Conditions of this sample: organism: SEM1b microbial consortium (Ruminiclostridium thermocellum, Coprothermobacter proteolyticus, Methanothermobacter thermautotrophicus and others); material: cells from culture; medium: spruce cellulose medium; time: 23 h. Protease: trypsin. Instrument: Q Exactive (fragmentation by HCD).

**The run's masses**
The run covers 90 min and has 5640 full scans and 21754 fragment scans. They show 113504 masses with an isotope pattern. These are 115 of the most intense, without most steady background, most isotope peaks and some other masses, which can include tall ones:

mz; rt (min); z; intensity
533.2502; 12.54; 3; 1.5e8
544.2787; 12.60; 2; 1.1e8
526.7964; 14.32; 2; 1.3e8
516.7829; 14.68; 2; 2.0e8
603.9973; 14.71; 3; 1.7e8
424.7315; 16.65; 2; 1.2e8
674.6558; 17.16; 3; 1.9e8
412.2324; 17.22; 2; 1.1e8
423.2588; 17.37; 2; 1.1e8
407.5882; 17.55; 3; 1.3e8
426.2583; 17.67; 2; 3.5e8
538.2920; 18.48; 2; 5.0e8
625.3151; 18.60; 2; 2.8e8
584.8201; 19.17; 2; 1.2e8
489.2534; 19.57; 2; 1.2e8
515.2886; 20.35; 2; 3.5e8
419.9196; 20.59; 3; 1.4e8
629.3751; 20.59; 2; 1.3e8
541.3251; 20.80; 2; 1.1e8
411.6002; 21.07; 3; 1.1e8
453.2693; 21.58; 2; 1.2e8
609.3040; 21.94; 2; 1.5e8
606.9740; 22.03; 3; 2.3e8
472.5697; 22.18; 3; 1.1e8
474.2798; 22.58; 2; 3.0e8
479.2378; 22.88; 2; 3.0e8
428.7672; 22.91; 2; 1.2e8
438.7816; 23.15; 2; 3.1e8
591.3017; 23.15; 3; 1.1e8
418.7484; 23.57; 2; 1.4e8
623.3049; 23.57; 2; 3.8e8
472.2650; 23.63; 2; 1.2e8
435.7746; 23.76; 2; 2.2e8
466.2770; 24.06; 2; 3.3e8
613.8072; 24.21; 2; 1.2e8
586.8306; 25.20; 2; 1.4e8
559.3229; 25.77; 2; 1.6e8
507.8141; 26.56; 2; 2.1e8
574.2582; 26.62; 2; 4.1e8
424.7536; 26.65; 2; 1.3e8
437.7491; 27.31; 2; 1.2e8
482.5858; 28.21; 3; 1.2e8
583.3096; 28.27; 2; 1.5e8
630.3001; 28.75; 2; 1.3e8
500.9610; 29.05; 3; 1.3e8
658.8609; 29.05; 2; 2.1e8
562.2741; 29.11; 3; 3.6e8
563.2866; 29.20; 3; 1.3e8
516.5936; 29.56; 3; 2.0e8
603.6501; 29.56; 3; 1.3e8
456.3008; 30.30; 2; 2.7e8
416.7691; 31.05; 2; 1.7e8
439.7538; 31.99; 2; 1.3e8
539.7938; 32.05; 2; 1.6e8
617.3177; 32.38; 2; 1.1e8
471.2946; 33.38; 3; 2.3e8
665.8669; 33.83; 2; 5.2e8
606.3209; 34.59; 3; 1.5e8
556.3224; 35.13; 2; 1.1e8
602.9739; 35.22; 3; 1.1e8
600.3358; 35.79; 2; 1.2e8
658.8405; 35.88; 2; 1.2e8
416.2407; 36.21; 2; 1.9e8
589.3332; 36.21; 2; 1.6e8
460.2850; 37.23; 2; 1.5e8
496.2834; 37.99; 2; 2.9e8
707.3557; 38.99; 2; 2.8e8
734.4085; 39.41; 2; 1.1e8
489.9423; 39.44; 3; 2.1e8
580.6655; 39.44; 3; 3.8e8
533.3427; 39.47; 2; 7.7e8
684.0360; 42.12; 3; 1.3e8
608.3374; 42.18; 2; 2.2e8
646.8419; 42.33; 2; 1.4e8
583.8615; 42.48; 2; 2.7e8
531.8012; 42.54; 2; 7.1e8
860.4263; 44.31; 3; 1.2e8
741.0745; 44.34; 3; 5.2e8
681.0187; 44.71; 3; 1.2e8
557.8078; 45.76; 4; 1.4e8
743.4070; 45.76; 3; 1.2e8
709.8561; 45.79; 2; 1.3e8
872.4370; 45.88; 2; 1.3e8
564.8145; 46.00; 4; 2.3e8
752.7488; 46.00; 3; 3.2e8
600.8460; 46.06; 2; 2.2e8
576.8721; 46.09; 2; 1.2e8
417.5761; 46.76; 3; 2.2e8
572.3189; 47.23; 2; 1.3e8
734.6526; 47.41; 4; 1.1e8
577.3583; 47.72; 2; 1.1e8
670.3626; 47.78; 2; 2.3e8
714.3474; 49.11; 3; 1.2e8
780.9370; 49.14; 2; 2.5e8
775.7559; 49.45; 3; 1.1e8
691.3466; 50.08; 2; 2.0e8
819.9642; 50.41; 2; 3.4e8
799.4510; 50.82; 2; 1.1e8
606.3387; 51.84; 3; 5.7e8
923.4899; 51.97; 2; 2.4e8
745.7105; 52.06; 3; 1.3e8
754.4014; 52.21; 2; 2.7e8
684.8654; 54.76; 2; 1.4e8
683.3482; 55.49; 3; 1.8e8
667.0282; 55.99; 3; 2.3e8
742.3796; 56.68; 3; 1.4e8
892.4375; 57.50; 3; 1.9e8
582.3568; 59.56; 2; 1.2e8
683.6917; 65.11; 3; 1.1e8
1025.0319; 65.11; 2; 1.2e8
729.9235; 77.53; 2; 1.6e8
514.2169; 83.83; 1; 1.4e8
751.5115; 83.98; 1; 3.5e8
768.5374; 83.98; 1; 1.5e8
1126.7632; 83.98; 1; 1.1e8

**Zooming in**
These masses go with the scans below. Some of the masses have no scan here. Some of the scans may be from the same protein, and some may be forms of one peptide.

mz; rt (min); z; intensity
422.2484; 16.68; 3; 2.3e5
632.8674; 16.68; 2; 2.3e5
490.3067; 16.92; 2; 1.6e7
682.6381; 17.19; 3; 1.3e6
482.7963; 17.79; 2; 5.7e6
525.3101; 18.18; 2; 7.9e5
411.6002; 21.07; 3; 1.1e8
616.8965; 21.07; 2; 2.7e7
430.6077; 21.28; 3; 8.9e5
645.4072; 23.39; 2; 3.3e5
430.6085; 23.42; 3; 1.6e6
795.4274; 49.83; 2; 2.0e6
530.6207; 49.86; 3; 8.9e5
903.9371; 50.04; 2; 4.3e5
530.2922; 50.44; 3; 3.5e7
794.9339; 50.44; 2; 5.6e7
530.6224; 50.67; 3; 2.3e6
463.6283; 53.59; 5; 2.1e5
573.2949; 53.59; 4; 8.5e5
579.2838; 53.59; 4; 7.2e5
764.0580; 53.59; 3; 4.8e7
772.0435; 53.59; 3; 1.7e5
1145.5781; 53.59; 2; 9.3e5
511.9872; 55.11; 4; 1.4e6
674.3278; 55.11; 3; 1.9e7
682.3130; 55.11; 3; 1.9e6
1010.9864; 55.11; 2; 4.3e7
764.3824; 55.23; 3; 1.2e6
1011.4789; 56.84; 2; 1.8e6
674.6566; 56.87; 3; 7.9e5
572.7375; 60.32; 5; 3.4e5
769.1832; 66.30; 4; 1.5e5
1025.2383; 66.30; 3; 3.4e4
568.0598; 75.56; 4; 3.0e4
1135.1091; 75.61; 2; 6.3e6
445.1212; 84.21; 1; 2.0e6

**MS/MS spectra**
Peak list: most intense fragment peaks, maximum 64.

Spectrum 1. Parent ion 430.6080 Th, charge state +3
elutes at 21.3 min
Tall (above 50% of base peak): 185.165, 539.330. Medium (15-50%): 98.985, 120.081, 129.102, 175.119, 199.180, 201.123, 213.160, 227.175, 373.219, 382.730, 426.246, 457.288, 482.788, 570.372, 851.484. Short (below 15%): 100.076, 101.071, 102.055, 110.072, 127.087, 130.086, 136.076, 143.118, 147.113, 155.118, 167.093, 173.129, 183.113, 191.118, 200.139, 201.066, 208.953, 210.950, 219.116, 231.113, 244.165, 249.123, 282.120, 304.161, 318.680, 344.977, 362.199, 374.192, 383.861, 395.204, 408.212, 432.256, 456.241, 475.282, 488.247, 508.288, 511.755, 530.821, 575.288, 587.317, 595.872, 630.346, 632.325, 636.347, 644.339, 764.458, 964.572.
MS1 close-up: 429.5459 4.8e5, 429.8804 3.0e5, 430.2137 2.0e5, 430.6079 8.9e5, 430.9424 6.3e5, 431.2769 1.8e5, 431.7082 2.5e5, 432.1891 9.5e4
Peptide call: VILISH[Carbamidomethyl]LGRPK [high]
Peak labels: 185.165 (a2), 539.330 (y9^2+), 199.180 (int IL-CO), 426.246 (y7^2+), 213.160 (b2), 129.102 (y1-H2O), 482.788 (y8^2+), 851.484 (y7), 382.730 (y6^2+), 227.175 (int IL), 201.123 (int IS), 570.372 (y5), 457.288 (y4), 595.872 (y10^2+), 147.113 (y1), 282.120 (int SH[Carbamidomethyl]), 110.072 (imm(H)), 244.165 (y2), 764.458 (y6), 130.086 (y1-NH3), 964.572 (y8), 173.129 (int IS-CO), 508.288 (int LISH[Carbamidomethyl]), 183.113 (int IS-H2O), 530.821 (y9-NH3^2+), 395.204 (int ISH[Carbamidomethyl])

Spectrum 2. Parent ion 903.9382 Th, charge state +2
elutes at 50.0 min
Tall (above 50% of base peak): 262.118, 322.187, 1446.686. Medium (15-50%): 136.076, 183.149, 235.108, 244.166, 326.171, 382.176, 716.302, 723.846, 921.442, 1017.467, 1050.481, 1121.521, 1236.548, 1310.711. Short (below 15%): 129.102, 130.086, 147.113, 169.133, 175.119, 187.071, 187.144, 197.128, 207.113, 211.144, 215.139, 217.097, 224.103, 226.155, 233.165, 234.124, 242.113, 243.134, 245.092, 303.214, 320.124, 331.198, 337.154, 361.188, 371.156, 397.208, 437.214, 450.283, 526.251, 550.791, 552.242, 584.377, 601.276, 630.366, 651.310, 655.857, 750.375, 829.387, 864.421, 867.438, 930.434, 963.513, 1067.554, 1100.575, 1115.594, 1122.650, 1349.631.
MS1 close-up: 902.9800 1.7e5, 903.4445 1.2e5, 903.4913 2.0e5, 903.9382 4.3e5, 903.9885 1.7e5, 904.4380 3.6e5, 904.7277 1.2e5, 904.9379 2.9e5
Peptide call: FNVPLDAEGNVVDDFR [very high]
Peak labels: 262.118 (b2), 1446.686 (y13), 322.187 (y2), 921.442 (y8), 1236.548 (y11), 183.149 (int PL-CO), 326.171 (int PLD), 1121.521 (y10), 723.846 (y13^2+), 1050.481 (y9), 175.119 (y1), 245.092 (b2-NH3), 437.214 (y3), 211.144 (int PL), 1349.631 (y12), 651.310 (y5), 552.242 (y4), 234.124 (a2), 361.188 (b3), 397.208 (int PLDA), 526.251 (int PLDAE), 197.128 (int VP), 864.421 (y7), 169.133 (int VP-CO), 750.375 (y6), 187.071 (int DA)

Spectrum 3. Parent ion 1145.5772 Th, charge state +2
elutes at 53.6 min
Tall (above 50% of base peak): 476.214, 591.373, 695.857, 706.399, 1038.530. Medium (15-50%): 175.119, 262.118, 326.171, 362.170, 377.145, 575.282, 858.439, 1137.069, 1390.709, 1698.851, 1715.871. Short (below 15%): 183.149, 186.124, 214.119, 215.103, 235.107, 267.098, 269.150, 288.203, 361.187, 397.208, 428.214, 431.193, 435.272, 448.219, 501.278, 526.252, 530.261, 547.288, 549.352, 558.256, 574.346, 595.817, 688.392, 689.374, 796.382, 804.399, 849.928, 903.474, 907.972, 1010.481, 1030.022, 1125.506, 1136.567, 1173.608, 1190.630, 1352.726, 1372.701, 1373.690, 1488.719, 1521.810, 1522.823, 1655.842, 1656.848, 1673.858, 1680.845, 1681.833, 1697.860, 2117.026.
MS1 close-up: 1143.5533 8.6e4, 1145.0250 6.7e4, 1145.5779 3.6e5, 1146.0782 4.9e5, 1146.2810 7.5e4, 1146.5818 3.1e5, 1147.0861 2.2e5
Peptide call: VDFNVPLDAEGNVVDDFRIR [very high]
Peak labels: 695.857 (y12^2+), 1038.530 (y18^2+), 591.373 (y4), 706.399 (y5), 476.214 (b4), 1698.851 (y15-NH3), 858.439 (y15^2+), 262.118 (int FN), 175.119 (y1), 1390.709 (y12), 1715.871 (y15), 575.282 (b5), 1137.069 (precursor-NH3^2+), 377.145 (int DFN), 326.171 (int PLD), 362.170 (b3), 547.288 (a5), 574.346 (y4-NH3), 595.817 (y10^2+), 1697.860 (y15-H2O), 526.252 (int PLDAE), 1190.630 (y10), 1373.690 (y12-NH3), 215.103 (b2), 448.219 (a4), 804.399 (y6-NH3), 689.374 (y5-NH3), 288.203 (y2), 558.256 (b5-NH3), 1173.608 (y10-NH3), 849.928 (y15-NH3^2+), 361.187 (int FNV), 907.972 (y16^2+), 1372.701 (y12-H2O), 214.119 (int NV), 903.474 (y7-NH3), 688.392 (y5-H2O), 397.208 (int PLDA), 428.214 (int NVVD), 1488.719 (y13-NH3), 1030.022 (y18-NH3^2+), 1136.567 (precursor-H2O^2+), 186.124 (int NV-CO)

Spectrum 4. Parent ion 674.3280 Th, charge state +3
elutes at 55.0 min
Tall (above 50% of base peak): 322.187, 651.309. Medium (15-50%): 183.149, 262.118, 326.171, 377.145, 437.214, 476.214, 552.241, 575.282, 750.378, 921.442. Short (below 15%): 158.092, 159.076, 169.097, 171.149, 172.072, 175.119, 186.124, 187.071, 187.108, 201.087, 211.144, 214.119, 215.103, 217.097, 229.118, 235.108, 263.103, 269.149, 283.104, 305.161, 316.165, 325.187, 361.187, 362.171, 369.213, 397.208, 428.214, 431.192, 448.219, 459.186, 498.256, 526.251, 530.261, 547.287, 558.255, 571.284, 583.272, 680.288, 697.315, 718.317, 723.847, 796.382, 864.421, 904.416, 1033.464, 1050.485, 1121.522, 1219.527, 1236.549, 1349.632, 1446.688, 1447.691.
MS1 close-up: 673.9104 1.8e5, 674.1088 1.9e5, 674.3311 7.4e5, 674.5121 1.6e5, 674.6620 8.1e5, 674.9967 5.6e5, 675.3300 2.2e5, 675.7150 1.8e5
Against scan 2, this peptide measures about 214.10 Da heavier. Recurring here: scan 2's y7, y8, y9, y10, y11, y12, y13 and y13^2+. Shifted by that mass: scan 2's b2 to 476.214 (b4 here), b3 to 575.282 (b5 here).
Peptide call: VDFNVPLDAEGNVVDDFR [very high]
Peak labels: 322.187 (y2), 651.309 (y5), 326.171 (int PLD), 476.214 (b4), 921.442 (y8), 552.241 (y4), 262.118 (int FN), 575.282 (b5), 183.149 (int PL-CO), 377.145 (int DFN), 437.214 (y3), 750.378 (y6), 1236.549 (y11), 526.251 (int PLDAE), 215.103 (b2), 397.208 (int PLDA), 211.144 (int PL), 175.119 (y1), 186.124 (int NV-CO), 864.421 (y7), 1050.485 (y9), 214.119 (int NV), 1121.522 (y10), 235.108 (int DF-CO), 547.287 (a5), 448.219 (a4), 904.416 (y8-NH3), 361.187 (int FNV), 362.171 (b3), 172.072 (int GN), 263.103 (int DF), 305.161 (y2-NH3), 187.108 (a2), 723.847 (y13^2+), 558.255 (b5-NH3), 583.272 (int PLDAEG), 187.071 (int DA), 201.087 (int AE), 1219.527 (y11-NH3), 1033.464 (y9-NH3), 459.186 (b4-NH3), 1349.632 (y12), 428.214 (int NVVD), 159.076 (int DA-CO), 158.092 (y1-NH3), 229.118 (int LD), 1447.691 (y13 isotope), 1446.688 (y13)

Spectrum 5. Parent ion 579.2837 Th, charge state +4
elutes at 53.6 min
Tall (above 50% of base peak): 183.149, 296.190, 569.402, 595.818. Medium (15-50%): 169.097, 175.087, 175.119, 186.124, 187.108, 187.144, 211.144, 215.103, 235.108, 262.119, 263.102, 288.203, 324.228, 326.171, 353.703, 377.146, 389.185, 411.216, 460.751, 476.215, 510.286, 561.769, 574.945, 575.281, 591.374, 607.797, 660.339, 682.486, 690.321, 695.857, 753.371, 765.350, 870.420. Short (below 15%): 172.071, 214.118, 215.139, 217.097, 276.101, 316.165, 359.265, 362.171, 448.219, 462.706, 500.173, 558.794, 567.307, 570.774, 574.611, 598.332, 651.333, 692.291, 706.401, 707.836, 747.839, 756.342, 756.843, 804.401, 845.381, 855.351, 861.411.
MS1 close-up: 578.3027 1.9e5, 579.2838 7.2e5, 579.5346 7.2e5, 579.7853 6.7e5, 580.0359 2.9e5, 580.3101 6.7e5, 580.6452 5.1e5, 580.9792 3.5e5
Compared with scan 3, this peptide measures about 23.97 Da heavier. Recurring here: that scan's b4, b5, y1, y2, y4, y5, y10^2+ and y12^2+. Shifted by that mass, divided by the ion's charge: that scan's y15^2+ to 870.420.
Peptide call: VDFNVPLDAEGNVVDDFRIR, carrying an aluminium ion in place of three protons (+23.958 Da) at an undetermined site [high]
Peak labels: 296.190 (y4^2+), 595.818 (y10^2+), 183.149 (int PL-CO), 262.119 (int FN), 476.215 (b4), 460.751 (y7^2+), 175.119 (y1), 353.703 (y5^2+), 211.144 (int PL), 215.103 (b2), 575.281 (b5), 235.108 (int DF-CO), 510.286 (y8^2+), 377.146 (int DFN), 765.350 (y13^2+), 187.108 (a2), 660.339 (y11^2+), 695.857 (y12^2+), 411.216 (y6^2+), 288.203 (y2), 263.102 (int DF), 591.374 (y4), 186.124 (int NV-CO), 870.420 (y15^2+), 804.401 (y6-NH3), 756.843 (y13-NH3^2+), 362.171 (b3), 756.342 (y13-H2O^2+), 567.307 (y9^2+), 558.794 (y9-NH3^2+), 651.333 (y11-H2O^2+), 861.411 (y15-H2O^2+), 172.071 (int GN), 214.118 (int NV), 706.401 (y5), 448.219 (a4)

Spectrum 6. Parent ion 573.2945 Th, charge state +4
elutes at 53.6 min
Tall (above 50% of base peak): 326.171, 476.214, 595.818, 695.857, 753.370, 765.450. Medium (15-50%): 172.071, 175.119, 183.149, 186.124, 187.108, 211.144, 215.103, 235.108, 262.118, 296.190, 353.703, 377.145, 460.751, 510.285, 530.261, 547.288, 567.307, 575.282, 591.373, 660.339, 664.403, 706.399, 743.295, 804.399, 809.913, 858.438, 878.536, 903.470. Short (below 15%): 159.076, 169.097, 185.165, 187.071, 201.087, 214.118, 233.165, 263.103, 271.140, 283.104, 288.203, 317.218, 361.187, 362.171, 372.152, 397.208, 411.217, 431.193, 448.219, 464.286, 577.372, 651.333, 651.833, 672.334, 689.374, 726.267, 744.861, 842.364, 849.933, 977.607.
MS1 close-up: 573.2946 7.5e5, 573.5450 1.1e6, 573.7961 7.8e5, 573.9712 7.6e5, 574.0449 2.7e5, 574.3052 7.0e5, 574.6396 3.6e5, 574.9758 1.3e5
The same neutral mass as scan 3, at another charge and at about the same time. The peaks in common include scan 3's b5, y1, y2, y4, y5, y10^2+, y12^2+ and y15^2+.
Peptide call: VDFNVPLDAEGNVVDDFRIR [very high]
Peak labels: 595.818 (y10^2+), 753.370 (y13^2+), 695.857 (y12^2+), 326.171 (int PLD), 476.214 (b4), 660.339 (y11^2+), 575.282 (b5), 262.118 (int FN), 183.149 (int PL-CO), 296.190 (y4^2+), 591.373 (y4), 377.145 (int DFN), 858.438 (y15^2+), 175.119 (y1), 353.703 (y5^2+), 809.913 (y14^2+), 460.751 (y7^2+), 215.103 (b2), 235.108 (int DF-CO), 706.399 (y5), 510.285 (y8^2+), 804.399 (y6-NH3), 186.124 (int NV-CO), 567.307 (y9^2+), 903.470 (y7-NH3), 211.144 (int PL), 547.288 (a5), 172.071 (int GN), 187.108 (a2), 651.833 (y11-H2O^2+ isotope), 672.334 (b6), 263.103 (int DF), 159.076 (int DA-CO), 744.861 (y13-NH3^2+), 651.333 (y11-H2O^2+), 448.219 (a4), 214.118 (int NV), 187.071 (int DA), 361.187 (int FNV), 201.087 (int AE), 288.203 (y2), 411.217 (y6^2+), 362.171 (b3), 397.208 (int PLDA), 271.140 (int GNV), 372.152 (int AEGN), 849.933 (y15-NH3^2+), 689.374 (y5-NH3)
Probably co-isolated: GAEDNGQAVITSLFAVK, 3+, precursor 573.97. Ions: 317.218 (y3), 464.286 (y4), 577.372 (y5), 664.403 (y6), 743.295 (b8), 765.450 (y7), 842.364 (b9), 878.536 (y8), 977.607 (y9)

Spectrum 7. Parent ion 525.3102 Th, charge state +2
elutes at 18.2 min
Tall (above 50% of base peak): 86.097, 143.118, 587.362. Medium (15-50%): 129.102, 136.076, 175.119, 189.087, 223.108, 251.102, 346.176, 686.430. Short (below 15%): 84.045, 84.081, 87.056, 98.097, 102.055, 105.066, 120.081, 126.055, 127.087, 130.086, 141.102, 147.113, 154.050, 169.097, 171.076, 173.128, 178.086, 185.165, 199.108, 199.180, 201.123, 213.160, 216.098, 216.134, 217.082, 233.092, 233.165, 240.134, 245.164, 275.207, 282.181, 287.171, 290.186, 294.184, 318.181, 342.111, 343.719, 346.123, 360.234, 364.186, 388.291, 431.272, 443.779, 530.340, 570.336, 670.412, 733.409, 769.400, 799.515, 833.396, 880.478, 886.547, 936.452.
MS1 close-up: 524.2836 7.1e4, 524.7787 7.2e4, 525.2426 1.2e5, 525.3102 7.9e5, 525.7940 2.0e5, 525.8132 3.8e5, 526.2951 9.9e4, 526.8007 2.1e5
Peptide call: YSLVGVAK[Carbamidomethyl]R [high]
Peak labels: 86.097 (imm(L/I)), 587.362 (y5), 136.076 (imm(Y)), 686.430 (y6), 346.176 (b3-H2O), 251.102 (b2), 223.108 (a2), 175.119 (y1), 233.092 (b2-H2O), 185.165 (int LV-CO), 799.515 (y7), 431.272 (y3), 886.547 (y8), 530.340 (y4), 173.128 (int SL-CO), 201.123 (int SL), 343.719 (y6^2+), 364.186 (b3), 213.160 (int LV), 360.234 (y2), 570.336 (y5-NH3), 443.779 (y8^2+), 294.184 (y5^2+)

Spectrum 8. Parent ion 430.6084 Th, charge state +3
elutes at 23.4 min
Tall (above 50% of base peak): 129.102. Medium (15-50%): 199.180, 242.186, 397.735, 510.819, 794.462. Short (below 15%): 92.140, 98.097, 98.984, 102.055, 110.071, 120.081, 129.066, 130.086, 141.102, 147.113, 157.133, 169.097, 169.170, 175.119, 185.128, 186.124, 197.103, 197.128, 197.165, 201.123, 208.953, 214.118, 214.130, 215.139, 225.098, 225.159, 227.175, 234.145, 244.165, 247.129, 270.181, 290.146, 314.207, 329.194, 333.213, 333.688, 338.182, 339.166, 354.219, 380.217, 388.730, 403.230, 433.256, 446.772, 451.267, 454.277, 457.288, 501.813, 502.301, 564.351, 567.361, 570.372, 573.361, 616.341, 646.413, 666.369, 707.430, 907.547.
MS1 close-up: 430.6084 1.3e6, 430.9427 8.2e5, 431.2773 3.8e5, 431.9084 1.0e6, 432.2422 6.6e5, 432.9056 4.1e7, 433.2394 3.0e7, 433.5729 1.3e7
The same precursor as scan 1, but 2 min later. A modification may sit on another residue here, which would move the fragments between the two sites. The peaks in common include scan 1's y1, y2, y4 and y5.
Peptide call: [Carbamidomethyl]-VILISHLGRPK [high]
Peak labels: 129.102 (a1), 242.186 (a2), 510.819 (y9^2+), 199.180 (int IL-CO), 397.735 (y7^2+), 794.462 (y7), 570.372 (y5), 457.288 (y4), 227.175 (int IL), 354.219 (y6^2+), 454.277 (y8^2+), 110.071 (imm(H)), 567.361 (y10^2+), 225.098 (int SH), 707.430 (y6), 907.547 (y8), 270.181 (b2), 244.165 (y2), 338.182 (int ISH), 197.103 (int SH-CO), 314.207 (int LIS), 147.113 (y1), 201.123 (int IS), 451.267 (int LISH), 501.813 (y9-H2O^2+), 388.730 (y7-H2O^2+), 130.086 (y1-NH3), 502.301 (y9-NH3^2+), 214.130 (int GR)

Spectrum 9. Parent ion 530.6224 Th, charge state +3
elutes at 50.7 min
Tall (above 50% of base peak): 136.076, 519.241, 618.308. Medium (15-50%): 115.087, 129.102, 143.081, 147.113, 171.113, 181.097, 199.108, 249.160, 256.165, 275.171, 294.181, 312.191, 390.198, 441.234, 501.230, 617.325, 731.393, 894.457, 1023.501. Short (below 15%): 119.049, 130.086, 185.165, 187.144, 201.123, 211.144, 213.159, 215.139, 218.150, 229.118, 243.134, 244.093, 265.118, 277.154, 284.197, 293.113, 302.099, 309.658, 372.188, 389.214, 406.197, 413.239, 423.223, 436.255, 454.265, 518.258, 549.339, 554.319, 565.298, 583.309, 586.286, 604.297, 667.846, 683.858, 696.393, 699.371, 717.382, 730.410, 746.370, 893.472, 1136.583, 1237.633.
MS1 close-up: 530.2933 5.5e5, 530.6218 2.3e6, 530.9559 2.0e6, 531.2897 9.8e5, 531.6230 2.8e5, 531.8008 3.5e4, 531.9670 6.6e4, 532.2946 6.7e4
Peptide call: AALPTIEYLVEN[Deamidated]GAK [very high]
Peak labels: 136.076 (imm(Y)), 618.308 (y6), 519.241 (y5), 275.171 (y3), 731.393 (y7), 199.108 (int PT), 441.234 (int PTIE), 181.097 (int PT-H2O), 390.198 (y4), 894.457 (y8), 294.181 (int LPT-H2O), 143.081 (b2), 171.113 (int PT-CO), 115.087 (a2), 147.113 (y1), 1023.501 (y9), 256.165 (b3), 312.191 (int LPT), 501.230 (y5-H2O), 129.102 (y1-H2O), 249.160 (int YL-CO), 211.144 (int LP), 436.255 (b5-H2O), 604.297 (int PTIEY), 696.393 (b7), 185.165 (int LV-CO), 187.144 (int TI-CO), 454.265 (b5), 1136.583 (y10), 277.154 (int YL), 243.134 (int IE), 218.150 (y2), 717.382 (int PTIEYL), 406.197 (int IEY), 229.118 (int VE), 130.086 (y1-NH3), 201.123 (y2-NH3), 1237.633 (y11), 549.339 (b6-H2O), 667.846 (y12^2+), 215.139 (int TI), 293.113 (int EY), 213.159 (int LV), 265.118 (int EY-CO), 309.658 (y6^2+), 244.093 (int N[Deamidated]GA), 372.188 (y4-H2O), 302.099 (int EN[Deamidated]G)

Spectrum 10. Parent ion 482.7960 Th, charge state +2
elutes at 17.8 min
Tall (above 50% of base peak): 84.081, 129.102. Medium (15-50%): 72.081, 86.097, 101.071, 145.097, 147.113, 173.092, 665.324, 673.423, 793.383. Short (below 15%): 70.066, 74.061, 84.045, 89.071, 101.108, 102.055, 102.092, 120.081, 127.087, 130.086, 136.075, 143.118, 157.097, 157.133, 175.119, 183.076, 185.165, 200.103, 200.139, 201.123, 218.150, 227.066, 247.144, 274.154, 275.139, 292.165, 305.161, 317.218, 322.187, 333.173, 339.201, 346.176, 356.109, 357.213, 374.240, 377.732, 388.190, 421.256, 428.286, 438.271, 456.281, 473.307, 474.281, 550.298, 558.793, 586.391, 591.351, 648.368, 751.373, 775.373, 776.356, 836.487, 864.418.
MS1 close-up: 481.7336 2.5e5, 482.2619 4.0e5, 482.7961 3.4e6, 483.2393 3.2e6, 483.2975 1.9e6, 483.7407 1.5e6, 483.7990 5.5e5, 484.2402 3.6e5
Peptide call: KYSLVGVAK [very high]
Peak labels: 84.081 (imm(K-NH3)), 129.102 (y1-H2O), 72.081 (imm(V)), 86.097 (imm(L/I)), 147.113 (y1), 673.423 (y7), 218.150 (y2), 836.487 (y8), 130.086 (y1-NH3), 374.240 (y4), 136.075 (imm(Y)), 101.108 (a1), 473.307 (y5), 474.281 (precursor-NH3^2+), 201.123 (y2-NH3), 274.154 (b2-H2O), 357.213 (y4-NH3), 200.139 (y2-H2O), 275.139 (b2-NH3), 292.165 (b2), 586.391 (y6), 456.281 (y5-NH3), 648.368 (b6), 317.218 (y3), 591.351 (b5)
Probably co-isolated: TAQDEVFR, 2+, precursor 483.24. Ions: 173.092 (b2), 175.119 (y1), 322.187 (y2), 421.256 (y3), 550.298 (y4), 665.324 (y5), 793.383 (y6), 864.418 (y7)

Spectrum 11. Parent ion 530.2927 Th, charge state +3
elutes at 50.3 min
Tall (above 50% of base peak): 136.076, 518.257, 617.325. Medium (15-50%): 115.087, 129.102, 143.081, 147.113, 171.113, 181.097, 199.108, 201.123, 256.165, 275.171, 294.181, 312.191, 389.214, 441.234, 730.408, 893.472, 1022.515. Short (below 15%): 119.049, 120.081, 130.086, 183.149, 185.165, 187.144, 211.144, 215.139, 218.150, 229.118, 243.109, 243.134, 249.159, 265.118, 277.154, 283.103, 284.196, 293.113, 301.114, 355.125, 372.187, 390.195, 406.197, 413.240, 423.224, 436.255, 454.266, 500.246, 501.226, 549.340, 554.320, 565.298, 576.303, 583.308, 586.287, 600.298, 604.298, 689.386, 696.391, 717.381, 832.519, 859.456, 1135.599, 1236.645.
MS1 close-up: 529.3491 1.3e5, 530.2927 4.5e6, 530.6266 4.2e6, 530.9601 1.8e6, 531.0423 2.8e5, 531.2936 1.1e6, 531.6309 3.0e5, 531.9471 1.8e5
Relative to scan 9, this peptide measures about 0.99 Da lighter. Recurring here: scan 9's b2, b3, b5, b7, y1, y2 and y3. Shifted by that mass: that scan's y4 to 389.214, y5 to 518.257, y6 to 617.325, y7 to 730.408, y8 to 893.472.
Peptide call: AALPTIEYLVENGAK [very high]
Peak labels: 136.076 (imm(Y)), 617.325 (y6), 518.257 (y5), 730.408 (y7), 199.108 (int PT), 389.214 (y4), 181.097 (int PT-H2O), 441.234 (int PTIE), 275.171 (y3), 294.181 (int LPT-H2O), 143.081 (b2), 893.472 (y8), 171.113 (int PT-CO), 115.087 (a2), 201.123 (y2-NH3), 312.191 (int LPT), 256.165 (b3), 147.113 (y1), 129.102 (y1-H2O), 1022.515 (y9), 249.159 (int YL-CO), 436.255 (b5-H2O), 211.144 (int LP), 500.246 (y5-H2O), 604.298 (int PTIEY), 696.391 (b7), 372.187 (y4-NH3), 218.150 (y2), 717.381 (int PTIEYL), 1135.599 (y10), 187.144 (int TI-CO), 243.134 (int IE), 229.118 (int VE), 277.154 (int YL), 130.086 (y1-NH3), 406.197 (int IEY), 501.226 (y5-NH3), 215.139 (int TI), 1236.645 (y11), 454.266 (b5), 600.298 (y6-NH3), 549.340 (b6-H2O), 293.113 (int EY), 243.109 (int NGA), 283.103 (int ENG-H2O), 301.114 (int ENG), 265.118 (int EY-CO), 859.456 (b8), 183.149 (int LP-CO)

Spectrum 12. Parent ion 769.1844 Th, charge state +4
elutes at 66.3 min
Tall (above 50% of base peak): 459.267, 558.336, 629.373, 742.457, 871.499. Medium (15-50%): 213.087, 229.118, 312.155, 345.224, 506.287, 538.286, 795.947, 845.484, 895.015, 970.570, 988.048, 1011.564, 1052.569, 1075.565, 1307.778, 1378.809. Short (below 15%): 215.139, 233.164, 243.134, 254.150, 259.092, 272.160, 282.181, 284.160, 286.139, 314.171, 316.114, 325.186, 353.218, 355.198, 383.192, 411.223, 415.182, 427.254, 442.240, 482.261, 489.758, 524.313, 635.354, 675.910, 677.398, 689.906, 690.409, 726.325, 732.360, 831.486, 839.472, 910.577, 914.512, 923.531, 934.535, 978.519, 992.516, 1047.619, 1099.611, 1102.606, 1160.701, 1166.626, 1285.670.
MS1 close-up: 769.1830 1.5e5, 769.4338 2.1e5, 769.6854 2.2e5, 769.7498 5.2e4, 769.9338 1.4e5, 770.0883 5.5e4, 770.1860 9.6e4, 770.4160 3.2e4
Peptide call: LAELLHKEILFAPDVVGEEVELAVNGLR [very high]
Peak labels: 629.373 (y6), 558.336 (y5), 871.499 (y8), 742.457 (y7), 459.267 (y4), 1378.809 (b12), 845.484 (b15^2+), 795.947 (b14^2+), 1052.569 (b19^2+), 312.155 (int PDV), 213.087 (int PD), 895.015 (b16^2+), 345.224 (y3), 970.570 (y9), 988.048 (b18^2+), 229.118 (int EV), 1307.778 (b11), 314.171 (b3), 316.114 (int GEE), 411.223 (int PDVV), 690.409 (b12^2+ isotope), 923.531 (b17^2+), 1047.619 (b9), 1160.701 (b10), 689.906 (b12^2+), 1285.670 (y12), 677.398 (b6), 215.139 (int EL-CO), 427.254 (b4), 1166.626 (b21^2+), 1099.611 (y10), 442.240 (y4-NH3), 243.134 (int EL), 259.092 (int EE), 286.139 (int VGE), 415.182 (int VGEE), 524.313 (b9^2+), 383.192 (int APDV), 934.535 (b8)

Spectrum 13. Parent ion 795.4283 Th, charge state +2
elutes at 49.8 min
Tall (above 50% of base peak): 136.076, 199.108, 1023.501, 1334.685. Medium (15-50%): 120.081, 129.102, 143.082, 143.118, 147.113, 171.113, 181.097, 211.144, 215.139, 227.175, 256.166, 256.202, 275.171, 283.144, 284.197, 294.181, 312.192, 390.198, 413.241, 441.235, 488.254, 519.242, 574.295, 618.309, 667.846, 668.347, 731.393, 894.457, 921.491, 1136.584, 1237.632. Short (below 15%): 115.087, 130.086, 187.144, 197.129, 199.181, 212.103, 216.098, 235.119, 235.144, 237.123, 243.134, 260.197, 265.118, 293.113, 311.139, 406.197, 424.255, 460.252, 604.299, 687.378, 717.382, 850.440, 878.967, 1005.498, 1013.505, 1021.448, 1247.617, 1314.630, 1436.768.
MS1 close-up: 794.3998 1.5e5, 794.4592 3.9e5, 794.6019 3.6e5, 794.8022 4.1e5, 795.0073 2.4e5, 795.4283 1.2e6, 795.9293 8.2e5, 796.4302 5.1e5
The same neutral mass as scan 9, at another charge. The peaks in common include that scan's y5, y6, y7, y8, y9, y10, y11 and y12^2+.
Peptide call: AALPTIEYLVEN[Deamidated]GAK [very high]
Peak labels: 136.076 (imm(Y)), 1334.685 (y12), 1023.501 (y9), 199.108 (int PT), 894.457 (y8), 1136.584 (y10), 129.102 (y1-H2O), 181.097 (int PT-H2O), 668.347 (y12^2+ isotope), 171.113 (int PT-CO), 667.846 (y12^2+), 275.171 (y3), 618.309 (y6), 1237.632 (y11), 519.242 (y5), 731.393 (y7), 294.181 (int LPT-H2O), 143.082 (b2), 441.235 (int PTIE), 147.113 (y1), 256.166 (b3), 211.144 (int LP), 390.198 (y4), 215.139 (int TI), 312.192 (int LPT), 293.113 (int EY), 604.299 (int PTIEY), 187.144 (int TI-CO), 717.382 (int PTIEYL), 406.197 (int IEY), 265.118 (int EY-CO), 115.087 (a2), 130.086 (y1-NH3), 243.134 (int IE), 197.129 (int TI-H2O), 1005.498 (y9-H2O)

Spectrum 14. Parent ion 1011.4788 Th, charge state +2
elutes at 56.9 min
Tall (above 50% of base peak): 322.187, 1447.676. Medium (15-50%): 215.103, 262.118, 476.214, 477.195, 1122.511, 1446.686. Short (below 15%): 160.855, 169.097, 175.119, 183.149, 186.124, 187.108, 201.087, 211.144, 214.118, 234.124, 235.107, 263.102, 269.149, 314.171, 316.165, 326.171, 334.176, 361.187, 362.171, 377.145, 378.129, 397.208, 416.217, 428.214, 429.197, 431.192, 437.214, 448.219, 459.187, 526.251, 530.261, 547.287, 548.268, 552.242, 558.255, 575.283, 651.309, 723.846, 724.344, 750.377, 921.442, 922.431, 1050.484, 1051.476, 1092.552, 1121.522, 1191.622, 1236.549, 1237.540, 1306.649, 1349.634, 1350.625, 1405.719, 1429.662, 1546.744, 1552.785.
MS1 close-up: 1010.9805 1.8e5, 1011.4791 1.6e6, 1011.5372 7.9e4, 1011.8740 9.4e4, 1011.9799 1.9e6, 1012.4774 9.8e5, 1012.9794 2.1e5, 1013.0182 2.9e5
Compared with scan 4, this peptide measures about 0.98 Da heavier. Recurring here: that scan's b4, b5, y1, y2, y3, y4, y5 and y6. Shifted by that mass: that scan's y8 to 922.431, y9 to 1051.476, y10 to 1122.511, y11 to 1237.540, y12 to 1350.625.
Peptide call: VDFNVPLDAEGN[Deamidated]VVDDFR [high]
Peak labels: 1447.676 (y13), 322.187 (y2), 476.214 (b4), 215.103 (b2), 477.195 (int VDDF), 262.118 (int FN), 1122.511 (y10), 437.214 (y3), 378.129 (int DDF), 263.102 (int DF), 377.145 (int DFN), 1237.540 (y11), 362.171 (b3), 575.283 (b5), 326.171 (int PLD), 922.431 (y8), 750.377 (y6), 183.149 (int PL-CO), 235.107 (int DF-CO), 187.108 (a2), 724.344 (y13^2+), 175.119 (y1), 1051.476 (y9), 448.219 (a4), 651.309 (y5), 552.242 (y4), 214.118 (int NV), 1350.625 (y12), 314.171 (int N[Deamidated]VV), 547.287 (a5), 186.124 (int NV-CO), 361.187 (int FNV), 459.187 (b4-NH3), 397.208 (int PLDA), 1429.662 (y13-H2O), 526.251 (int PLDAE), 211.144 (int PL), 1546.744 (y14), 201.087 (int AE), 234.124 (int FN-CO), 429.197 (int LDAE), 558.255 (b5-NH3), 334.176 (a3)

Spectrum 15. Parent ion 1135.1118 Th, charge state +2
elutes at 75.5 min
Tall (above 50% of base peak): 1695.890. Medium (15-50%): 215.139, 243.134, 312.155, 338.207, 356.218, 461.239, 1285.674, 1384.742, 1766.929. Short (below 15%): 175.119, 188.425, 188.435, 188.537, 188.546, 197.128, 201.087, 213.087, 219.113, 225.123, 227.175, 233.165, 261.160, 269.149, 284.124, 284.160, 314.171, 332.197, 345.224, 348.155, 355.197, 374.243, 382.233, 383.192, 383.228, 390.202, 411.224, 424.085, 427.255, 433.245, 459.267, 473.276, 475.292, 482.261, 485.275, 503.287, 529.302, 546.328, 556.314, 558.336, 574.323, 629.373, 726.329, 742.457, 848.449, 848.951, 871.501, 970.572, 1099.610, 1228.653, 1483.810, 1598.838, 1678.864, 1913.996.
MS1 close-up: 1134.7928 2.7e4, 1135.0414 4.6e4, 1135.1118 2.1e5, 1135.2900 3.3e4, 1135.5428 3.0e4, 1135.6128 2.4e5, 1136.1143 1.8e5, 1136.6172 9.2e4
Relative to scan 12, this peptide measures about 804.50 Da lighter. Shared peaks include scan 12's y4, y5, y6, y7, y8, y9, y10 and y12. Moved by the same mass: scan 12's b11 to 503.287 (b4 here), b12 to 574.323 (b5 here).
Peptide call: EILFAPDVVGEEVELAVNGLR [very high]
Peak labels: 1695.890 (y16), 1285.674 (y12), 243.134 (b2), 1384.742 (y13), 356.218 (b3), 312.155 (int PDV), 215.139 (a2), 1766.929 (y17), 338.207 (b3-H2O), 213.087 (int PD), 261.160 (int LF), 1483.810 (y14), 629.373 (y6), 871.501 (y8), 1099.610 (y10), 459.267 (y4), 742.457 (y7), 970.572 (y9), 503.287 (b4), 411.224 (int PDVV), 314.171 (int DVV), 233.165 (int LF-CO), 332.197 (int LFA), 1913.996 (y18), 1228.653 (y11), 848.951 (y16^2+ isotope), 485.275 (b4-H2O), 558.336 (y5), 475.292 (a4), 546.328 (a5), 574.323 (b5), 1598.838 (y15), 848.449 (y16^2+), 219.113 (int FA), 175.119 (y1), 345.224 (y3), 225.123 (b2-H2O), 284.124 (int APD), 383.192 (int APDV), 1678.864 (y16-NH3), 227.175 (int IL), 374.243 (int ILF), 556.314 (b5-H2O)

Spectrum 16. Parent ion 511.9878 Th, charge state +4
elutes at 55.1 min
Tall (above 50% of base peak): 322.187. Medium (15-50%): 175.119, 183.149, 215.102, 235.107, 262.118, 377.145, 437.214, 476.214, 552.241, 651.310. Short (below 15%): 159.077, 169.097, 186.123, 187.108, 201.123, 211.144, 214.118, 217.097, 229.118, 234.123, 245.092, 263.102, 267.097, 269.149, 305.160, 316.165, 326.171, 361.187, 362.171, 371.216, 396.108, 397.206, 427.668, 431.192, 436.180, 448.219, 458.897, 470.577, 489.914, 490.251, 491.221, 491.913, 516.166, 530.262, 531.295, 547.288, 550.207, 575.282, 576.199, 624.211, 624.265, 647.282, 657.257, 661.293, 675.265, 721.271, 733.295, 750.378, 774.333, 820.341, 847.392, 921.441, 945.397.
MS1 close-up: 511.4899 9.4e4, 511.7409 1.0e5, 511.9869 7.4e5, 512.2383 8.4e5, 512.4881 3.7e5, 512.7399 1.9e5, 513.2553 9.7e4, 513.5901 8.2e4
Relative to scan 4, the neutral mass is about 23.96 Da heavier. The peaks in common include scan 4's b2, b3, b4, b5, y1, y2 and y3. Shifted by that mass: that scan's y4 to 576.199, y5 to 675.265, y6 to 774.333, y8 to 945.397.
Peptide call: VDFNVPLDAEGNVVDDFR with an aluminium ion in place of three protons (+23.958 Da); the site is not settled [high]
Peak labels: 322.187 (y2), 476.214 (b4), 175.119 (y1), 215.102 (b2), 437.214 (y3), 377.145 (int DFN), 326.171 (int PLD), 362.171 (b3), 575.282 (b5), 576.199 (y4), 187.108 (a2), 448.219 (a4), 675.265 (y5), 657.257 (y5-H2O), 305.160 (y2-NH3), 547.288 (a5), 945.397 (y8), 436.180 (y7-NH3^2+), 397.206 (int PLDA), 361.187 (int FNV), 774.333 (y6)

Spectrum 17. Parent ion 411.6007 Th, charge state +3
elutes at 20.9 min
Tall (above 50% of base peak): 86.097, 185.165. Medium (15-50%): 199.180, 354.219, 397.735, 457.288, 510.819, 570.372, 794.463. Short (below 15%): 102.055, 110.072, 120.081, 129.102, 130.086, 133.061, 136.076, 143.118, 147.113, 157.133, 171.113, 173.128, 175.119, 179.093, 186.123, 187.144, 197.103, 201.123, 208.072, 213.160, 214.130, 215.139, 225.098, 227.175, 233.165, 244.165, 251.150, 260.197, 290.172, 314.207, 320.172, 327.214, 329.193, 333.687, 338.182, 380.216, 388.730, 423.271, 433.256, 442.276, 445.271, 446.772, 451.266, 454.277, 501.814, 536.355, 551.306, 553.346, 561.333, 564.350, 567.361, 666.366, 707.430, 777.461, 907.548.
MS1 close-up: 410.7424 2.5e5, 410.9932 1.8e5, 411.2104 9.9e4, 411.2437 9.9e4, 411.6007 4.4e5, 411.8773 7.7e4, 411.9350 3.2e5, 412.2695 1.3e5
Against scan 1, this peptide measures about 57.02 Da lighter. Shared peaks include scan 1's b2, y1, y2, y4 and y5. Shifted by that mass, divided by the ion's charge: scan 1's y6 to 707.430, y6^2+ to 354.219, y7 to 794.463, y7^2+ to 397.735, y8 to 907.548.
Peptide call: VILISHLGRPK [very high]
Peak labels: 86.097 (imm(L/I)), 185.165 (a2), 199.180 (int IL-CO), 397.735 (y7^2+), 510.819 (y9^2+), 794.463 (y7), 457.288 (y4), 570.372 (y5), 354.219 (y6^2+), 213.160 (b2), 227.175 (int IL), 129.102 (y1-H2O), 225.098 (int SH), 454.277 (y8^2+), 110.072 (imm(H)), 143.118 (int LG-CO), 707.430 (y6), 567.361 (y10^2+), 338.182 (int ISH), 147.113 (y1), 197.103 (int SH-CO), 244.165 (y2), 907.548 (y8), 451.266 (int LISH), 130.086 (y1-NH3), 388.730 (y7-H2O^2+), 201.123 (int IS), 501.814 (y9-H2O^2+), 327.214 (int LGR), 214.130 (int GR), 173.128 (int IS-CO), 251.150 (int HL), 320.172 (int ISH-H2O), 171.113 (int LG), 445.271 (y8-H2O^2+), 553.346 (y5-NH3), 314.207 (int LIS)

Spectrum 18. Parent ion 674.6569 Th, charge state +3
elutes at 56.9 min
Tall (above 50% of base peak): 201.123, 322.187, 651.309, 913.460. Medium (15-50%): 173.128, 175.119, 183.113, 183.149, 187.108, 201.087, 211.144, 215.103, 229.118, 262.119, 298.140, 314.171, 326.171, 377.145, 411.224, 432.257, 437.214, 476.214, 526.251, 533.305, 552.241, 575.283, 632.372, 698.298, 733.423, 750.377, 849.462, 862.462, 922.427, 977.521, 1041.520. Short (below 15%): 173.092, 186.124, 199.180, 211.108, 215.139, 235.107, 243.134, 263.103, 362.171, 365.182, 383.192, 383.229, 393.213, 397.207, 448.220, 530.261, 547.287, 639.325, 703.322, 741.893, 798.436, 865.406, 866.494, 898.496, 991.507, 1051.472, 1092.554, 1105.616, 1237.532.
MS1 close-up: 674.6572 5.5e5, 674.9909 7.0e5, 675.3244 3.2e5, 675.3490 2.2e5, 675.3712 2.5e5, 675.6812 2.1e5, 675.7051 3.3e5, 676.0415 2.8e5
The same neutral mass as scan 14, at another charge and at about the same time. Shared peaks include scan 14's y2, y3, y4, y5, y6, y8, y9 and y11.
Peptide call: VDFNVPLDAEGN[Deamidated]VVDDFR [very high]
Peak labels: 322.187 (y2), 651.309 (y5), 326.171 (int PLD), 922.427 (y8), 552.241 (y4), 476.214 (b4), 175.119 (y1), 575.283 (b5), 437.214 (y3), 750.377 (y6), 314.171 (int N[Deamidated]VV), 215.103 (b2), 187.108 (a2), 377.145 (int DFN), 526.251 (int PLDAE), 397.207 (int PLDA), 362.171 (b3), 1237.532 (y11), 865.406 (y7), 1051.472 (y9), 547.287 (a5), 448.220 (a4)

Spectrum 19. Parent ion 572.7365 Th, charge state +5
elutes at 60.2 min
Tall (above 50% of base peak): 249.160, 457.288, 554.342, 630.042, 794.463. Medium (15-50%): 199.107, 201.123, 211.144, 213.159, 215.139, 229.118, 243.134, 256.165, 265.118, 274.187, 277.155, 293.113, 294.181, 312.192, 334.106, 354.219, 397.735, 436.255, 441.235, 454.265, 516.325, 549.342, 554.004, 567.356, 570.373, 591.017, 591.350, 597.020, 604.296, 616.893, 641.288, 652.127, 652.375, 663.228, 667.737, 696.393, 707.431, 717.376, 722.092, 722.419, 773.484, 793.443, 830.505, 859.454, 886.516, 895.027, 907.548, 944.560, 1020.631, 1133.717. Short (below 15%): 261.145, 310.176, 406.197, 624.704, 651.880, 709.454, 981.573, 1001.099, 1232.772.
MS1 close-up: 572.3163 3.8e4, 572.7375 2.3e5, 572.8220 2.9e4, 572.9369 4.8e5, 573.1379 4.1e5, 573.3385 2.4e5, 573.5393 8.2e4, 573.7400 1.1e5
Relative to scan 11, this peptide measures about 1270.79 Da heavier. The peaks in common include that scan's b3, b5, b7 and b8.
Peptide call: AALPTIEYLVENGAK[Carbamidomethyl]VILISHLGRPK [high]
Peak labels: 630.042 (y17^3+), 794.463 (y7), 249.160 (int YL-CO), 457.288 (y4), 554.342 (y15^3+ isotope), 570.373 (y5), 597.020 (y16^3+), 830.505 (y15^2+), 895.027 (y16^2+), 944.560 (y17^2+), 554.004 (y15^3+), 441.235 (int PTIE), 256.165 (b3), 722.419 (y19^3+ isotope), 773.484 (y14^2+), 199.107 (int PT), 277.155 (int YL), 229.118 (int VE), 436.255 (b5-H2O), 201.123 (int IS), 667.737 (y18^3+), 294.181 (int LPT-H2O), 454.265 (b5), 397.735 (y7^2+), 886.516 (y16-NH3^2+), 707.431 (y6), 696.393 (b7), 354.219 (y6^2+), 907.548 (y8), 1020.631 (y9), 213.159 (int LV), 293.113 (int EY), 265.118 (int EY-CO), 722.092 (y19^3+), 1133.717 (y10), 549.342 (b6-H2O), 215.139 (int TI), 604.296 (int PTIEY), 243.134 (int IE), 567.356 (b6), 312.192 (int LPT), 211.144 (int LP), 859.454 (b8), 616.893 (y11^2+), 709.454 (y12^2+), 406.197 (int IEY), 1001.099 (y18^2+), 1232.772 (y11)

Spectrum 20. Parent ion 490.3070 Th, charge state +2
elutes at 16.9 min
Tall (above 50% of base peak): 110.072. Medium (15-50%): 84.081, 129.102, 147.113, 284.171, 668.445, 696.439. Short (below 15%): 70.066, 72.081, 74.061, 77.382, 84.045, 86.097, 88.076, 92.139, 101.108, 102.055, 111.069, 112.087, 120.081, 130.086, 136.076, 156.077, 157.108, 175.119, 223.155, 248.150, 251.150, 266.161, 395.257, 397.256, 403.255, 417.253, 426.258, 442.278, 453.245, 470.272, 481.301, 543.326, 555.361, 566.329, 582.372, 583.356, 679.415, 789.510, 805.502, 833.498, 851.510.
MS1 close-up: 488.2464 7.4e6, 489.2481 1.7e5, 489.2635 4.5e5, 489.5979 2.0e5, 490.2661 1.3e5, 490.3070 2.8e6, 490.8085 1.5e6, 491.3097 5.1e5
Peptide call: RLAELLHK [very high]
Peak labels: 110.072 (imm(H)), 696.439 (b6), 84.081 (imm(K-NH3)), 129.102 (y1-H2O), 147.113 (y1), 668.445 (a6), 284.171 (y2), 86.097 (imm(L/I)), 130.086 (y1-NH3), 583.356 (b5), 266.161 (y2-H2O), 481.301 (precursor-H2O^2+), 833.498 (b7), 470.272 (b4), 417.253 (b7^2+), 101.108 (imm(K)), 805.502 (a7), 555.361 (a5), 251.150 (int LH), 679.415 (b6-NH3), 84.045 (imm(E-H2O)), 223.155 (int LH-CO), 397.256 (y3), 453.245 (b4-NH3), 102.055 (imm(E)), 112.087 (imm(R-NH3)), 566.329 (b5-NH3), 442.278 (a4)

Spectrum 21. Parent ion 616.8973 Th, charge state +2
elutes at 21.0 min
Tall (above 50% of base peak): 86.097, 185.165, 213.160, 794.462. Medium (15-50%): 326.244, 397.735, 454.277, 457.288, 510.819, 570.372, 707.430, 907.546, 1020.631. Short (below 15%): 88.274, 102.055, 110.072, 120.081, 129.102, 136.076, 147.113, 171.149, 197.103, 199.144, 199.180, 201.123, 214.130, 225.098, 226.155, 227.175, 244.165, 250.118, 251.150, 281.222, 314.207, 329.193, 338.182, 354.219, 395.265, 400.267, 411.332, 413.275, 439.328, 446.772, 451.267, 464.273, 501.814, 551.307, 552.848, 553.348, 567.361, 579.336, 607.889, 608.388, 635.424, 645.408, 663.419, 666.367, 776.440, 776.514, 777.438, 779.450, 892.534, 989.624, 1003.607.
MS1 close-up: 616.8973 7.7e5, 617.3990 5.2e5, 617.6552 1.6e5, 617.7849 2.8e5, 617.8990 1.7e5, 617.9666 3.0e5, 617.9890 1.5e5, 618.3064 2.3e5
The same neutral mass as scan 17, at another charge and at about the same time. Shared peaks include scan 17's y6, y6^2+, y7, y7^2+, y8, y8^2+, y9^2+ and y10^2+.
Peptide call: VILISHLGRPK [very high]
Peak labels: 213.160 (b2), 185.165 (a2), 794.462 (y7), 86.097 (imm(L/I)), 326.244 (b3), 510.819 (y9^2+), 1020.631 (y9), 907.546 (y8), 457.288 (y4), 707.430 (y6), 570.372 (y5), 397.735 (y7^2+), 454.277 (y8^2+), 199.180 (int IL-CO), 354.219 (y6^2+), 110.072 (imm(H)), 227.175 (int IL), 129.102 (y1-H2O), 244.165 (y2), 567.361 (y10^2+), 225.098 (int SH), 338.182 (int ISH), 147.113 (y1), 314.207 (int LIS), 989.624 (b9), 553.348 (y5-NH3), 608.388 (precursor-H2O^2+ isotope), 663.419 (b6), 411.332 (a4), 439.328 (b4), 197.103 (int SH-CO), 201.123 (int IS), 226.155 (y2-H2O), 777.438 (y7-NH3), 607.889 (precursor-H2O^2+), 214.130 (int GR), 1003.607 (y9-NH3), 451.267 (int LISH), 645.408 (b6-H2O), 400.267 (y3), 464.273 (int HLGR), 501.814 (y9-H2O^2+), 635.424 (a6), 251.150 (int HL)

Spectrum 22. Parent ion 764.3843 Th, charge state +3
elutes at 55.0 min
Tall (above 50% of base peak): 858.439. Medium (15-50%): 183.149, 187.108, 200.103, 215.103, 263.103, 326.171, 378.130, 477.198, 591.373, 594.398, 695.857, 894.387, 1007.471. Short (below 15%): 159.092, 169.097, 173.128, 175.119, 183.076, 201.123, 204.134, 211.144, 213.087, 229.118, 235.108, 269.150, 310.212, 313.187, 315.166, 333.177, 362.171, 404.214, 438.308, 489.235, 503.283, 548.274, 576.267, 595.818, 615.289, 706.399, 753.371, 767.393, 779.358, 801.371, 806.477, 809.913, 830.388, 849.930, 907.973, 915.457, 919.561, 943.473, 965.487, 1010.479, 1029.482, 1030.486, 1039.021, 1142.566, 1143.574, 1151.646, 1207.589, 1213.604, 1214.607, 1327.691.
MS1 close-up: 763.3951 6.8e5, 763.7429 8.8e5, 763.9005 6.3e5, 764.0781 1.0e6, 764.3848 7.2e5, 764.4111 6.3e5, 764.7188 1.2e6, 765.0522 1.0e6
Relative to scan 6, this peptide measures about 0.98 Da heavier. Recurring here: that scan's y1, y4, y5, y10^2+, y12^2+, y13^2+, y14^2+ and y15^2+. Moved by the same mass: that scan's b4 to 477.198, b5 to 576.267.
Peptide call: VDFN[Deamidated]VPLDAEGNVVDDFRIR [very high]
Peak labels: 858.439 (y15^2+), 215.103 (b2), 477.198 (b4), 378.130 (int DFN[Deamidated]), 695.857 (y12^2+), 263.103 (int DF), 326.171 (int PLD), 591.373 (y4), 187.108 (a2), 183.149 (int PL-CO), 907.973 (y16^2+), 706.399 (y5), 211.144 (int PL), 175.119 (y1), 313.187 (int NVV), 235.108 (int DF-CO), 753.371 (y13^2+), 849.930 (y15-NH3^2+), 595.818 (y10^2+), 362.171 (b3), 965.487 (y17^2+), 310.212 (int VPL), 1039.021 (y18^2+), 809.913 (y14^2+), 201.123 (int LD-CO), 576.267 (b5), 229.118 (int LD), 548.274 (a5)

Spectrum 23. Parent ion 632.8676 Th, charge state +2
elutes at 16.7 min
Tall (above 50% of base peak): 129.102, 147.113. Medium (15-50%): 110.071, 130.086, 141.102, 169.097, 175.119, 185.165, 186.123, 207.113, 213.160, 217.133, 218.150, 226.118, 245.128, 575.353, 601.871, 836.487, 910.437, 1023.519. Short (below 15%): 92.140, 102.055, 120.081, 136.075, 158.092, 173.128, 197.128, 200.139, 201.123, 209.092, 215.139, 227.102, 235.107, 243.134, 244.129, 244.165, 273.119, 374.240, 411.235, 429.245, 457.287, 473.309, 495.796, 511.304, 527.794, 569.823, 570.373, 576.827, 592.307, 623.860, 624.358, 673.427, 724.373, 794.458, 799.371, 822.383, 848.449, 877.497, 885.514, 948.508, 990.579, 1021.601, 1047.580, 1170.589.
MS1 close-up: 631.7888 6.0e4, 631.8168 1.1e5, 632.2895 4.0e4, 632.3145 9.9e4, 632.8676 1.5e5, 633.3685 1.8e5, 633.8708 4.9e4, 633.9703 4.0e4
Against scan 10, this peptide measures about 300.14 Da heavier. The peaks in common include that scan's y1, y2, y4, y5, y7 and y8. Moved by the same mass: scan 10's b2 to 592.307 (b4 here), b6 to 948.508 (b8 here).
Peptide call: DKK[Carbamidomethyl]YSLVGVAK [high]
Peak labels: 129.102 (y1-H2O), 147.113 (y1), 218.150 (y2), 130.086 (y1-NH3), 836.487 (y8), 575.353 (y10^2+), 226.118 (b2-H2O), 374.240 (y4), 511.304 (y9^2+), 673.427 (y7), 136.075 (imm(Y)), 1021.601 (y9), 200.139 (y2-H2O), 201.123 (y2-NH3), 244.129 (b2), 429.245 (b3), 948.508 (b8), 473.309 (y5), 624.358 (precursor-NH3^2+), 623.860 (precursor-H2O^2+), 1047.580 (b9), 227.102 (b2-NH3), 592.307 (b4), 411.235 (b3-H2O)

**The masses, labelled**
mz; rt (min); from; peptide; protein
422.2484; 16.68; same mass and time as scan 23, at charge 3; DKK[Carbamidomethyl]YSLVGVAK; pgk
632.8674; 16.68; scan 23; DKK[Carbamidomethyl]YSLVGVAK; pgk
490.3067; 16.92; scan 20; RLAELLHK; pgk
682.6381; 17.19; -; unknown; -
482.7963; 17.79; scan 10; KYSLVGVAK; pgk
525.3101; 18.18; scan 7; YSLVGVAK[Carbamidomethyl]R; pgk
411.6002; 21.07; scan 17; VILISHLGRPK; pgk
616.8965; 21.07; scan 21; VILISHLGRPK; pgk
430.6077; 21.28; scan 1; VILISH[Carbamidomethyl]LGRPK; pgk
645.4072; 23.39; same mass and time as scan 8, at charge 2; [Carbamidomethyl]-VILISHLGRPK; pgk
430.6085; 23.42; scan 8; [Carbamidomethyl]-VILISHLGRPK; pgk
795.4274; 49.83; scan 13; AALPTIEYLVEN[Deamidated]GAK; pgk
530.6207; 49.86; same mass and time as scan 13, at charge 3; AALPTIEYLVEN[Deamidated]GAK; pgk
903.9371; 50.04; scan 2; FNVPLDAEGNVVDDFR; pgk
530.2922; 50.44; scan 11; AALPTIEYLVENGAK; pgk
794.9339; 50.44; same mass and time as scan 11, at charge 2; AALPTIEYLVENGAK; pgk
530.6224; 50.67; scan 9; AALPTIEYLVEN[Deamidated]GAK; pgk
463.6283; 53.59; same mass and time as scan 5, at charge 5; VDFNVPLDAEGNVVDDFRIR, carrying an aluminium ion in place of three protons (+23.958 Da) at an undetermined site; pgk
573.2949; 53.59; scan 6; VDFNVPLDAEGNVVDDFRIR; pgk
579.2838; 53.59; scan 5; VDFNVPLDAEGNVVDDFRIR, carrying an aluminium ion in place of three protons (+23.958 Da) at an undetermined site; pgk
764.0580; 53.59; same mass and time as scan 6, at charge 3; VDFNVPLDAEGNVVDDFRIR; pgk
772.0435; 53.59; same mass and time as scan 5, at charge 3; VDFNVPLDAEGNVVDDFRIR with an aluminium ion in place of three protons (+23.958 Da); the site is not settled; pgk
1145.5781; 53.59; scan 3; VDFNVPLDAEGNVVDDFRIR; pgk
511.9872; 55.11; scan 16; VDFNVPLDAEGNVVDDFR and an aluminium ion in place of three protons (+23.958 Da), position not fixed by the fragments; pgk
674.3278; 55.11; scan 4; VDFNVPLDAEGNVVDDFR; pgk
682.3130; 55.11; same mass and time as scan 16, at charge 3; VDFNVPLDAEGNVVDDFR plus an aluminium ion in place of three protons (+23.958 Da), site not determined; pgk
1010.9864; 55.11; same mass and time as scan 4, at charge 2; VDFNVPLDAEGNVVDDFR; pgk
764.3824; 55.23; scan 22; VDFN[Deamidated]VPLDAEGNVVDDFRIR; pgk
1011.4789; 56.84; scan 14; VDFNVPLDAEGN[Deamidated]VVDDFR; pgk
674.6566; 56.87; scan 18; VDFNVPLDAEGN[Deamidated]VVDDFR; pgk
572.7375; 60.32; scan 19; AALPTIEYLVENGAK[Carbamidomethyl]VILISHLGRPK; pgk
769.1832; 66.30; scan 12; LAELLHKEILFAPDVVGEEVELAVNGLR; pgk
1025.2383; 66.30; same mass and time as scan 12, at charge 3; LAELLHKEILFAPDVVGEEVELAVNGLR; pgk
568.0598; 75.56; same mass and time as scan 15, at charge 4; EILFAPDVVGEEVELAVNGLR; pgk
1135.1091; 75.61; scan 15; EILFAPDVVGEEVELAVNGLR; pgk
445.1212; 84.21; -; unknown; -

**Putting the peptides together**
- Scans 1, 2, 3, 4, 5, 6, 7, 8, 9, 10, 11, 12, 13, 14, 15, 16, 17, 18, 19, 20, 21, 22 and 23: 12 peptides of Phosphoglycerate kinase (pgk, B5Y8I0, Coprothermobacter proteolyticus). These scans cover residues 20-65 and 69-108 of its 393 residues.